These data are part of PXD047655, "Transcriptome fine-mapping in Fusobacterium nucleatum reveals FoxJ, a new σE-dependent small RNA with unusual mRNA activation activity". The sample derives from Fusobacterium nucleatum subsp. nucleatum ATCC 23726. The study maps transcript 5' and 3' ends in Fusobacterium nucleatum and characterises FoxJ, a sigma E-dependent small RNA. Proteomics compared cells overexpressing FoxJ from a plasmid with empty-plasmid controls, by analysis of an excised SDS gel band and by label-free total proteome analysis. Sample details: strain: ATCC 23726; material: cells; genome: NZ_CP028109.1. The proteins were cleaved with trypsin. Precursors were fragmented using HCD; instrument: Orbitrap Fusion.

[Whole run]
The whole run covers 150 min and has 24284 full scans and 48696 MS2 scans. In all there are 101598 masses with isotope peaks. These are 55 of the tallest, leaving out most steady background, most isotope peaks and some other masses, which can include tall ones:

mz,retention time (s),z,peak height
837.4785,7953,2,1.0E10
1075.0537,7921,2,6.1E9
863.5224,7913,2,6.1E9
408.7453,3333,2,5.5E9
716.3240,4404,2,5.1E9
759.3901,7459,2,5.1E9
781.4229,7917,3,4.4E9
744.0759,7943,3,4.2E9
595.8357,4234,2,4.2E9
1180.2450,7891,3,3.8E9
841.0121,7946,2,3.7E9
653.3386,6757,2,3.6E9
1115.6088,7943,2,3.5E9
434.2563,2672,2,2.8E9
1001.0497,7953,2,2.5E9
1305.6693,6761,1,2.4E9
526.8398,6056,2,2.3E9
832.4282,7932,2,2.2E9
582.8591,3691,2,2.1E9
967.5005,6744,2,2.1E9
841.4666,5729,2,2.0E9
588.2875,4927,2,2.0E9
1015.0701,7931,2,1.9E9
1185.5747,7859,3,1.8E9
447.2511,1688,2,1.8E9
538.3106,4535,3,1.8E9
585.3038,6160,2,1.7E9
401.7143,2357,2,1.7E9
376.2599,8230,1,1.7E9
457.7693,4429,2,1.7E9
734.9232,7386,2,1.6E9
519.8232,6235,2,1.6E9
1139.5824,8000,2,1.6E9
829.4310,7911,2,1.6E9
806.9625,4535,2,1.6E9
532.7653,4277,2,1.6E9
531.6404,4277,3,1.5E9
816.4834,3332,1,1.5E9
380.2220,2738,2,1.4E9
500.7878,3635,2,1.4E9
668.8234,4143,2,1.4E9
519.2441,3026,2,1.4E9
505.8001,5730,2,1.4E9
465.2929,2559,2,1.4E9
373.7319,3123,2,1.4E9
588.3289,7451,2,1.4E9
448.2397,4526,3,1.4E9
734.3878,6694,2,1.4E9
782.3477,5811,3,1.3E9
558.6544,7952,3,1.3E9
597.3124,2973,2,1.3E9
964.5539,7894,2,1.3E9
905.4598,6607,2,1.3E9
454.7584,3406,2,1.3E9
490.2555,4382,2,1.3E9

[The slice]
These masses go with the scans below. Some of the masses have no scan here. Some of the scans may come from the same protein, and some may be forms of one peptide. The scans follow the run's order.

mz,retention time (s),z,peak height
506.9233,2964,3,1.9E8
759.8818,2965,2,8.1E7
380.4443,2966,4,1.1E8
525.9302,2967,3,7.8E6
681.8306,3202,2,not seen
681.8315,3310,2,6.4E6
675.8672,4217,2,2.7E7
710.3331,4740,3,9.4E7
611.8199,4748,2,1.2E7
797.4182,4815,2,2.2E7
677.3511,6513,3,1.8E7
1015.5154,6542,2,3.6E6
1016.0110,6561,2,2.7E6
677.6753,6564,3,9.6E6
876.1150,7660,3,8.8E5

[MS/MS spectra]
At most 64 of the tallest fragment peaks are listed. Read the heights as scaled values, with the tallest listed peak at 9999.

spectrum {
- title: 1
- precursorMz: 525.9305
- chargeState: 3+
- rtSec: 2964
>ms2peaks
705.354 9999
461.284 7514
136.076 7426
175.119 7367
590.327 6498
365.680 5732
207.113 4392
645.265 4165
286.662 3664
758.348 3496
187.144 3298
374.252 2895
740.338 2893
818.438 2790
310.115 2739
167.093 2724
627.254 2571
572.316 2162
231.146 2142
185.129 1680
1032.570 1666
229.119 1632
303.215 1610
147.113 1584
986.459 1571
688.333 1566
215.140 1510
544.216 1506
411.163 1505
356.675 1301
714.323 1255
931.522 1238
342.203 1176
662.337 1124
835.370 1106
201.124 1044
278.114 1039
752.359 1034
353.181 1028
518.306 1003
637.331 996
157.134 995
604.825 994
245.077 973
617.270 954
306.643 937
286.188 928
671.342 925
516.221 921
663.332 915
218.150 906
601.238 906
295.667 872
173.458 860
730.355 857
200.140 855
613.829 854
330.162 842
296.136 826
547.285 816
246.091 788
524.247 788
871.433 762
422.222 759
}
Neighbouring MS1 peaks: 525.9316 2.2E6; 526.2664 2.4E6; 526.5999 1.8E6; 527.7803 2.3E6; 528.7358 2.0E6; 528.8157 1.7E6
Peak assignments: y1 (175.119); y2 (303.215); y3 (374.252); y4 (461.284); y4 2+ (231.146); y5 (590.327); y5 2+ (295.667); y6 (705.354); y6 2+ (353.181); y7 (818.438); y8 (931.522); y9 (1032.570); y10 2+ (613.829); y11 2+ (671.342); b4 (544.216); b5 (645.265); b6 (758.348); b7 (871.433); b8 (986.459); y2-NH3 (286.188); y5-H2O (572.316); y5-H2O 2+ (286.662); y6-NH3 (688.333); y10-H2O 2+ (604.825); y11-H2O 2+ (662.337); b5-H2O (627.254); b6-H2O (740.338); a2 (207.113); a4 (516.221); a5 (617.270); a6 (730.355); internal-TL-CO (187.144); internal-AK (200.140); internal-LD-CO (201.124); internal-TL (215.140); internal-LD (229.119); internal-DE (245.077); internal-H[+57.0215]T (296.136); internal-DH[+57.0215] (310.115); internal-LLD (342.203); internal-DH[+57.0215]T (411.163); internal-DH[+57.0215]TL (524.247); Y immonium (136.076)
Suggested sequence: AYDH[+57.0215]TLLDESAKR (90%)
From: Small ribosomal subunit protein uS10 (rpsJ, Q8RIF4)

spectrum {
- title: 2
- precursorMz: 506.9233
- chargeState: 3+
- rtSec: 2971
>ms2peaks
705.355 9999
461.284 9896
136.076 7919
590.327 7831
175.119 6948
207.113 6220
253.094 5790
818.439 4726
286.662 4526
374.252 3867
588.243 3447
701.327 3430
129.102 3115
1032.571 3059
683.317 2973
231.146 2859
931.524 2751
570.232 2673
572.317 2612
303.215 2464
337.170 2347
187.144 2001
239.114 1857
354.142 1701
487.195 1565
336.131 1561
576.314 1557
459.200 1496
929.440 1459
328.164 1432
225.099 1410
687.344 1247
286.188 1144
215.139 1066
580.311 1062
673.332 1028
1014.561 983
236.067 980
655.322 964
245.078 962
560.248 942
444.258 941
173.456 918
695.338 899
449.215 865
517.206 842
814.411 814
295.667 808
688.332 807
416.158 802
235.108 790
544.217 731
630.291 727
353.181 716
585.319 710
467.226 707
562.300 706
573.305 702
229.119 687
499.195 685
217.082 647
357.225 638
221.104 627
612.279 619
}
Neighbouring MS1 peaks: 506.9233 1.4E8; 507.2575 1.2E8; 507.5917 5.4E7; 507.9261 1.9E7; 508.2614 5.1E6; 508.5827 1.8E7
Compared with scan 1, this peptide measures about 57.02 Da lighter. The peaks in common include scan 1's y4 2+, y5, y5 2+, y6, y6 2+, y7, y8 and y9. Moved by the same mass: that scan's b4 to 487.195, b5 to 588.243, b6 to 701.327, b7 to 814.411, b8 to 929.440.
Peak assignments: y1 (175.119); y2 (303.215); y3 (374.252); y4 (461.284); y4 2+ (231.146); y5 (590.327); y5 2+ (295.667); y6 (705.355); y6 2+ (353.181); y7 (818.439); y8 (931.524); y9 (1032.571); y10 2+ (585.319); b2 (235.108); b4 (487.195); b5 (588.243); b6 (701.327); b7 (814.411); b8 (929.440); y2-NH3 (286.188); y3-NH3 (357.225); y4-NH3 (444.258); y5-H2O (572.317); y5-NH3 (573.305); y5-H2O 2+ (286.662); y6-H2O (687.344); y6-NH3 (688.332); y9-H2O (1014.561); y10-H2O 2+ (576.314); b5-H2O (570.232); b6-H2O (683.317); a2 (207.113); a4 (459.200); a5 (560.248); a6 (673.332); internal-TL-CO (187.144); internal-TL (215.139); internal-ES (217.082); internal-HT-H2O (221.104); internal-DH-CO (225.099); internal-LD (229.119); internal-HT (239.114); internal-DE (245.078); internal-DH (253.094); internal-DHT-H2O (336.131); internal-DHT (354.142); internal-YDH (416.158); internal-DHTL (467.226); internal-YDHT (517.206); Y immonium (136.076)
Suggested sequence: AYDHTLLDESAKR (99%)
From: Small ribosomal subunit protein uS10 (rpsJ, Q8RIF4)

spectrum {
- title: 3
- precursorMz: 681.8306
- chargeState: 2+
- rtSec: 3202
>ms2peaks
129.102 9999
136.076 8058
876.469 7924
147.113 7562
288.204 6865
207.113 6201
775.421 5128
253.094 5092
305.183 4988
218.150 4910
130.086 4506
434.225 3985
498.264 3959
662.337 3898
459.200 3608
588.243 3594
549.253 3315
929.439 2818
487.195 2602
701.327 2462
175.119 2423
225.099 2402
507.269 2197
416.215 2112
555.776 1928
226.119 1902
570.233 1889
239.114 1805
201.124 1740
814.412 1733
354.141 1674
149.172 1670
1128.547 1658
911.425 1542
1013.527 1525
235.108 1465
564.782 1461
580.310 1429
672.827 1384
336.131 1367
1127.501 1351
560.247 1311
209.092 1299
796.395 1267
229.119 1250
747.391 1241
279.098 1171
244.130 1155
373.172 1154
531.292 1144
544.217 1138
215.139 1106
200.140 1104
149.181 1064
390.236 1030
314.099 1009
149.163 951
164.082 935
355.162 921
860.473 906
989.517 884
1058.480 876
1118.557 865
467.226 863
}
Against scan 2, the neutral mass is about 156.10 Da lighter. The peaks in common include that scan's b2, b4, b5, b6, b7 and b8. Moved by the same mass: scan 2's y2 to 147.113 (y1 here), y3 to 218.150 (y2 here), y4 to 305.183 (y3 here), y5 to 434.225 (y4 here), y6 to 549.253 (y5 here).
Peak assignments: y1 (147.113); y2 (218.150); y3 (305.183); y4 (434.225); y5 (549.253); y6 (662.337); y7 (775.421); y8 (876.469); y9 (1013.527); y9 2+ (507.269); y10 (1128.547); y10 2+ (564.782); b2 (235.108); b4 (487.195); b5 (588.243); b6 (701.327); b7 (814.412); b8 (929.439); b9 (1058.480); y1-H2O (129.102); y1-NH3 (130.086); y2-H2O (200.140); y2-NH3 (201.124); y4-H2O (416.215); y9-H2O 2+ (498.264); y10-H2O 2+ (555.776); b5-H2O (570.233); b7-H2O (796.395); b8-H2O (911.425); b10-H2O (1127.501); a2 (207.113); a4 (459.200); a5 (560.247); p-H2O 2+ (672.827); internal-TL (215.139); internal-DH-CO (225.099); internal-LD (229.119); internal-HT (239.114); internal-DH (253.094); internal-YD (279.098); internal-DHT-H2O (336.131); internal-DHT (354.141); internal-DHTL (467.226); Y immonium (136.076)
Suggested sequence: AYDHTLLDESAK (99%)
From: Small ribosomal subunit protein uS10 (rpsJ, Q8RIF4)

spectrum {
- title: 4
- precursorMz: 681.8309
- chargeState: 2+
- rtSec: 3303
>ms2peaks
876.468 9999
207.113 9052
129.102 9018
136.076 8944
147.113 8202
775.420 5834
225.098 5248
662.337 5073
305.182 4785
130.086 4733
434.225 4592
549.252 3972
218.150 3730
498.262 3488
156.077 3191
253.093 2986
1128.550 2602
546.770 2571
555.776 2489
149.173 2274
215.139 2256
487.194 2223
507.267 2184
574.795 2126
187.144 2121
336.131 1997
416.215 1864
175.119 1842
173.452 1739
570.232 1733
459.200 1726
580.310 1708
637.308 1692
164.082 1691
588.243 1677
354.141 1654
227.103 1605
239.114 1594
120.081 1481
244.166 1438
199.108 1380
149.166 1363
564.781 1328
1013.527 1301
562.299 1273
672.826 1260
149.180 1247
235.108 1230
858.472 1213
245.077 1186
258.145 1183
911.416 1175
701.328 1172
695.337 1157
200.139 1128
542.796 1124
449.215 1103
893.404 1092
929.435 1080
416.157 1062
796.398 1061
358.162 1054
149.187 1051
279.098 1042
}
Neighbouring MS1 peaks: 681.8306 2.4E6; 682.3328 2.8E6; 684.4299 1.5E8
The same precursor as scan 3, but 2 min later. The peaks in common include that scan's y5, y6, y7, y8, y9, y9 2+, y10 and y10 2+.
Peak assignments: y1 (147.113); y2 (218.150); y3 (305.182); y4 (434.225); y5 (549.252); y6 (662.337); y7 (775.420); y8 (876.468); y9 (1013.527); y9 2+ (507.267); y10 (1128.550); y10 2+ (564.781); b2 (235.108); b4 (487.194); b5 (588.243); b6 (701.328); b8 (929.435); y1-H2O (129.102); y1-NH3 (130.086); y2-H2O (200.139); y4-H2O (416.215); y9-H2O 2+ (498.262); y10-H2O 2+ (555.776); y11-H2O 2+ (637.308); b5-H2O (570.232); b7-H2O (796.398); a2 (207.113); a4 (459.200); p-H2O 2+ (672.826); internal-TL-CO (187.144); internal-TL (215.139); internal-DH-CO (225.098); internal-HT (239.114); internal-DE (245.077); internal-DH (253.093); internal-YD (279.098); internal-DHT-H2O (336.131); internal-DHT (354.141); internal-LDE (358.162); internal-YDH (416.157); Y immonium (136.076)
Suggested sequence: AYDHTLLDESAK (99%)
From: Small ribosomal subunit protein uS10 (rpsJ, Q8RIF4)

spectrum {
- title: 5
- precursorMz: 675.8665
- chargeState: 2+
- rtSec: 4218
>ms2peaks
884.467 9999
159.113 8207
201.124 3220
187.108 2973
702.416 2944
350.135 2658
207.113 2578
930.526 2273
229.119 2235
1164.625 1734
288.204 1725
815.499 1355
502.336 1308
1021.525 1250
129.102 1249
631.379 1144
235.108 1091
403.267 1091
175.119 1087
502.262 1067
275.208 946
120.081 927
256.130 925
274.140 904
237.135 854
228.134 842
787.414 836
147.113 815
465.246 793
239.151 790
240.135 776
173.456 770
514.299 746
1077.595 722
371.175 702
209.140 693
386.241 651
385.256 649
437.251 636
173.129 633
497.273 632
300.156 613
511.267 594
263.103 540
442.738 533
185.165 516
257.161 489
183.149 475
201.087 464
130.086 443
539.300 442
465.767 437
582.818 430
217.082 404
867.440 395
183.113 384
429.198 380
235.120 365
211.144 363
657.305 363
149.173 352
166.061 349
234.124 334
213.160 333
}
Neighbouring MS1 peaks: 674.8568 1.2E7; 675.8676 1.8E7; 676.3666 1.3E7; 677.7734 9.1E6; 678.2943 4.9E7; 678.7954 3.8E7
Peak assignments: y1 (147.113); y2 (275.208); y3 (403.267); y4 (502.336); y5 (631.379); y6 (702.416); y7 (815.499); y8 (930.526); y8 2+ (465.767); y9 (1077.595); y9 2+ (539.300); y10 (1164.625); y10 2+ (582.818); b2 (187.108); b3 (274.140); y1-H2O (129.102); y1-NH3 (130.086); y3-H2O (385.256); y3-NH3 (386.241); b3-H2O (256.130); a2 (159.113); internal-DIA (300.156); internal-SFD (350.135); internal-DIAE (429.198); F immonium (120.081)
Suggested sequence: SVSFDIAEVQKK (99%)
From: Signal peptidase I (lepB, D5RBX7)

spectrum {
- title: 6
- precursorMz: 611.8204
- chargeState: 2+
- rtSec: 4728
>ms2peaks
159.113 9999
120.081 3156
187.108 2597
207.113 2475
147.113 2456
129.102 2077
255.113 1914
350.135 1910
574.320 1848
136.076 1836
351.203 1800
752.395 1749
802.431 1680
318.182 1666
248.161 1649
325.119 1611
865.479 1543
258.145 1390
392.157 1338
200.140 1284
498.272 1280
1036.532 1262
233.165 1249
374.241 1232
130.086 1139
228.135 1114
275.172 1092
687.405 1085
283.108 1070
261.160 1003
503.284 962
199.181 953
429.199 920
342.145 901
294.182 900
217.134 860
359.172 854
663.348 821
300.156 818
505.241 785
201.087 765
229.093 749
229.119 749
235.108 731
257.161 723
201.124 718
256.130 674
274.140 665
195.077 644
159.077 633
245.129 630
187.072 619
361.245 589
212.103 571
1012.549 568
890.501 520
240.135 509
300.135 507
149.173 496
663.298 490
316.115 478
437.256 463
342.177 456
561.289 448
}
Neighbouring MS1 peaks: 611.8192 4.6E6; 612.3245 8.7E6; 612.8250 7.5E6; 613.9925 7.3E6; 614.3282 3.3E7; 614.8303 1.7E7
Against scan 5, the neutral mass is about 128.09 Da lighter. The peaks in common include that scan's b2, b3 and y1. Moved by the same mass: that scan's y3 to 275.172 (y2 here), y4 to 374.241 (y3 here), y5 to 503.284 (y4 here), y6 to 574.320 (y5 here), y7 to 687.405 (y6 here).
Peak assignments: y1 (147.113); y2 (275.172); y3 (374.241); y4 (503.284); y5 (574.320); y6 (687.405); y7 (802.431); y9 (1036.532); b2 (187.108); b3 (274.140); y1-H2O (129.102); y1-NH3 (130.086); y2-H2O (257.161); y2-NH3 (258.145); b3-H2O (256.130); a2 (159.113); internal-DIA (300.156); internal-SFD (350.135); internal-DIAE (429.199); F immonium (120.081)
Suggested sequence: SVSFDIAEVQK (99%)
From: Signal peptidase I (lepB, D5RBX7)

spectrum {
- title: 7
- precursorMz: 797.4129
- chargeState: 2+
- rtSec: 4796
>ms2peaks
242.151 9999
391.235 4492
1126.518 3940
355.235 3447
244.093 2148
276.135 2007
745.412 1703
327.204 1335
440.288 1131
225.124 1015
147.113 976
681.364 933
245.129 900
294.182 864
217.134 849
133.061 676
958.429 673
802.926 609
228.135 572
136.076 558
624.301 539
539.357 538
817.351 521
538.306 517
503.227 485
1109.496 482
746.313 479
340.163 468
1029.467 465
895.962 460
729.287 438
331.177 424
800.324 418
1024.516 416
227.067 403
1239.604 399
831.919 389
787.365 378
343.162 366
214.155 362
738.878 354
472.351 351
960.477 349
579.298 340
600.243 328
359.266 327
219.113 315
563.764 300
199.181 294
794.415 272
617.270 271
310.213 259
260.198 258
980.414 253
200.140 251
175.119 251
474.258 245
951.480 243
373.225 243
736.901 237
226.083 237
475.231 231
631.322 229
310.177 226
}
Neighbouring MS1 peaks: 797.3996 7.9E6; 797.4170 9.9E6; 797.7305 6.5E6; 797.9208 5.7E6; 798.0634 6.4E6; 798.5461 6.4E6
Peak assignments: y1 (147.113); y2 (310.177); y5 (624.301); y6 (787.365); y8 (958.429); y9 (1029.467); y10 (1126.518); y10 2+ (563.764); y11 (1239.604); b2 (242.151); b3 (355.235); y10-NH3 (1109.496); b2-NH3 (225.124); a2 (214.155); internal-NE-H2O (226.083); internal-NE (244.093); internal-PAGN (340.163); internal-PAGNY (503.227); internal-PAGNYN (617.270); Y immonium (136.076)
Suggested sequence: LQIIPAGNYNEAYK (90%)
From: Signal peptidase I (lepB, D5RBX7)

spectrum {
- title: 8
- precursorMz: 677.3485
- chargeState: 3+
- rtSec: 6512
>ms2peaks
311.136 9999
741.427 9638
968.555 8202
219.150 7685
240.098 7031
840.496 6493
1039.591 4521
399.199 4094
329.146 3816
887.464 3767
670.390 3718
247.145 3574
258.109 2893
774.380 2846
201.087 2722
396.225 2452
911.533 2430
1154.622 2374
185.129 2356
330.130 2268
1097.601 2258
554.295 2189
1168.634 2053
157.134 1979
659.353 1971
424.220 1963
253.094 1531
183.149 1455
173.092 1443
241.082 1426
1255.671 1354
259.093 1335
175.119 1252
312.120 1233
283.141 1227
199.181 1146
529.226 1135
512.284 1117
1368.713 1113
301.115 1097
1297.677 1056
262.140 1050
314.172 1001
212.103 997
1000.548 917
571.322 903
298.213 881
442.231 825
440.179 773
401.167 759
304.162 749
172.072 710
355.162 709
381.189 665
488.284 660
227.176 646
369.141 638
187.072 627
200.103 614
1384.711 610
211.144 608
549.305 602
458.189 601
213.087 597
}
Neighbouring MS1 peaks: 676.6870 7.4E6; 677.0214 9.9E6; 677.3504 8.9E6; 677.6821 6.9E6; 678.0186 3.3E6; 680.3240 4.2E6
Peak assignments: y2 (262.140); y3 (399.199); y3 2+ (200.103); y4 (512.284); y5 (659.353); y6 (774.380); y7 (887.464); y8 (1000.548); y9 (1097.601); y9 2+ (549.305); y10 (1154.622); y11 (1255.671); y12 (1384.711); b2 (247.145); y3-H2O (381.189); a2 (219.150); internal-NGE (301.115)
Suggested sequence: FVVNGEETGPILDFIHDK (99%)
From: Signal peptidase I (lepB, D5RBX7)

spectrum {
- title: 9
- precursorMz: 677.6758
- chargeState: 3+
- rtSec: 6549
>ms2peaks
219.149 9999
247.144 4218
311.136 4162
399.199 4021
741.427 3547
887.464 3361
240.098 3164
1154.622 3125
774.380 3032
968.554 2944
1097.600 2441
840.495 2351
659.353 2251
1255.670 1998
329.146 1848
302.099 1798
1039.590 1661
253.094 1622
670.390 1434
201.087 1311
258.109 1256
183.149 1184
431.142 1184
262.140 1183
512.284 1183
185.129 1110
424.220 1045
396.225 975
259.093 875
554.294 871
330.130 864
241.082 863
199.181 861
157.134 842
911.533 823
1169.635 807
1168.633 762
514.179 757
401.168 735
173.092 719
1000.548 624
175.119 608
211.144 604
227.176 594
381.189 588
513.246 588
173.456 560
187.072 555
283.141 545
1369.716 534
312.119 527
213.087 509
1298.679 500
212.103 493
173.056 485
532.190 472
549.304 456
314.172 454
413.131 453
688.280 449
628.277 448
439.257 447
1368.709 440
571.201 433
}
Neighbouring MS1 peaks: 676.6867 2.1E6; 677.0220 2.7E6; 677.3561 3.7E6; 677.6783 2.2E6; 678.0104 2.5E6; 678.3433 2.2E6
Compared with scan 8, this peptide measures about 0.98 Da heavier. Recurring here: that scan's y5, y6, y7, y8, y9, y9 2+, y10 and y11.
Peak assignments: y2 (262.140); y3 (399.199); y4 (512.284); y5 (659.353); y6 (774.380); y7 (887.464); y8 (1000.548); y9 (1097.600); y9 2+ (549.304); y10 (1154.622); y11 (1255.670); b2 (247.144); y3-H2O (381.189); a2 (219.149); internal-N[+0.9840]G (173.056); internal-PI-CO (183.149); internal-GE (187.072); internal-IL-CO (199.181); internal-PI (211.144); internal-IL (227.176); internal-EE-H2O (241.082); internal-HD (253.094); internal-EE (259.093); internal-N[+0.9840]GE (302.099); internal-VVN[+0.9840] (314.172); internal-VN[+0.9840]GE (401.168); internal-N[+0.9840]GEE (431.142); internal-PILD (439.257); internal-DFIH (513.246)
Suggested sequence: FVVN[+0.9840]GEETGPILDFIHDK (90%)
From: Signal peptidase I (lepB, D5RBX7)

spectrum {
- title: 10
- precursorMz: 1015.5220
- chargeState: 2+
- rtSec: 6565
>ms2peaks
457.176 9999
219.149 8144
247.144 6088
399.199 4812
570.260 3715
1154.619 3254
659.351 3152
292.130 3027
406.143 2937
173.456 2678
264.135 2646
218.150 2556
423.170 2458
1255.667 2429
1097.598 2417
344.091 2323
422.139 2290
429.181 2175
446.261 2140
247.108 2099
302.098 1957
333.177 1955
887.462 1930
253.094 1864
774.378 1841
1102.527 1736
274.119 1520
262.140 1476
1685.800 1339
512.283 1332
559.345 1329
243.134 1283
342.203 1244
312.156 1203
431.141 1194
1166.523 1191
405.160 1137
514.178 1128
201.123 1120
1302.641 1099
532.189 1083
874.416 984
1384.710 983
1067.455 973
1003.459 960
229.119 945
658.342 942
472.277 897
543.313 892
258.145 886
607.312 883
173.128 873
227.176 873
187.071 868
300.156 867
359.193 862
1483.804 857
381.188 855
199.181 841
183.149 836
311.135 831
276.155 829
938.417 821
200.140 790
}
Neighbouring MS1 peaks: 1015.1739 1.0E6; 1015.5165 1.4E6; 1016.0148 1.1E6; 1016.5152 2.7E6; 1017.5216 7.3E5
The same neutral mass as scan 8, in a different charge state. The peaks in common include scan 8's y4, y5, y6, y7, y9, y10, y11 and y12.
Peak assignments: y2 (262.140); y3 (399.199); y4 (512.283); y5 (659.351); y6 (774.378); y7 (887.462); y9 (1097.598); y10 (1154.619); y11 (1255.667); y12 (1384.710); b2 (247.144); y3-H2O (381.188); a2 (219.149); internal-ILD (342.203)
Suggested sequence: FVVNGEETGPILDFIHDK (90%)
From: Signal peptidase I (lepB, D5RBX7)
Another precursor seems to contribute: QYMLESIVETDDALM[+15.9949]EK (2+, m/z 1015.97): y2 (276.155); b2 (292.130); b3 (423.170); y5 (607.312); y8 (938.417); y9 (1067.455); y10 (1166.523)

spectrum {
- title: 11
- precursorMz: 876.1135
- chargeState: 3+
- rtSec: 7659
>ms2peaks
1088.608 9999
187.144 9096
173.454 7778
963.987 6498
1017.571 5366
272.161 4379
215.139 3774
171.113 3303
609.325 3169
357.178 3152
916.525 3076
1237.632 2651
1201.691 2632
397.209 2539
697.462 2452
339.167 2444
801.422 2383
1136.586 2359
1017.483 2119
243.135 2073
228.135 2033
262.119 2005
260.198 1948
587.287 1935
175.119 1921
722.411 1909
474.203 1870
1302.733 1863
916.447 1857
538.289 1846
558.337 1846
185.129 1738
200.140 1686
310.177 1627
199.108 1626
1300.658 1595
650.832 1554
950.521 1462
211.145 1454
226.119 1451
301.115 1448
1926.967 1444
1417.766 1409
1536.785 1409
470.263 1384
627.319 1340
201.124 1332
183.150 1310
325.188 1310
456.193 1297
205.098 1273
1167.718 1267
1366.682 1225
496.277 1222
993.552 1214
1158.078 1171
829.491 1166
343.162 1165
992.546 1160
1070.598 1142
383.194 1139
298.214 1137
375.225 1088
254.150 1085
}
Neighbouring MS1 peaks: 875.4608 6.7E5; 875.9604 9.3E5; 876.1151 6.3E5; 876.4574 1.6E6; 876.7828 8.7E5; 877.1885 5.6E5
Peak assignments: y2 (310.177); y3 (397.209); y3 2+ (199.108); y4 (496.277); y5 (627.319); y17 (1926.967); y17 2+ (963.987); y21 2+ (1158.078); b2 (211.145); b6 (587.287); b10-H2O (993.552); a2 (183.150)
Suggested sequence: IPTGSMIPTIEVGDRVFADMVSYK (90%)
From: Signal peptidase I (lepB, D5RBX7)
Another precursor seems to contribute: TIGLETGELDIAYDIK (2+, m/z 875.96): b2 (215.139); y2 (260.198); b3 (272.161); y3 (375.225); y4 (538.289); y5 (609.325); y6 (722.411); y8 (950.521); y10 (1136.586); y11 (1237.632); y12 (1366.682); y14 (1536.785)

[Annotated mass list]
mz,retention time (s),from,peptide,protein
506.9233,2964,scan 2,AYDHTLLDESAKR,rpsJ
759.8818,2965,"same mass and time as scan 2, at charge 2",AYDHTLLDESAKR,rpsJ
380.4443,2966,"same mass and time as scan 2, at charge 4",AYDHTLLDESAKR,rpsJ
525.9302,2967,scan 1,AYDH[+57.0215]TLLDESAKR,rpsJ
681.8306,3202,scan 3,AYDHTLLDESAK,rpsJ
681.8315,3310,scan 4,AYDHTLLDESAK,rpsJ
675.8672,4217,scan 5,SVSFDIAEVQKK,lepB
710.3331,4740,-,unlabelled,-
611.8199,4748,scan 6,SVSFDIAEVQK,lepB
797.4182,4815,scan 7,LQIIPAGNYNEAYK,lepB
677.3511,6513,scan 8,FVVNGEETGPILDFIHDK,lepB
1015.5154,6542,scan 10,FVVNGEETGPILDFIHDK,lepB
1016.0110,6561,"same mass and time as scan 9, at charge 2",FVVN[+0.9840]GEETGPILDFIHDK,lepB
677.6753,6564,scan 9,FVVN[+0.9840]GEETGPILDFIHDK,lepB
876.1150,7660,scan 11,IPTGSMIPTIEVGDRVFADMVSYK,lepB

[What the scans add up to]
- Scans 1, 2, 3 and 4: 2 peptides of Small ribosomal subunit protein uS10 (rpsJ, Q8RIF4). These scans cover residues 12-24 of its 103 residues.
- Scans 5, 6, 7, 8, 9, 10 and 11: 5 peptides of Signal peptidase I (lepB, D5RBX7). These scans cover residues 95-118, 190-215 and 232-249 of its 312 residues.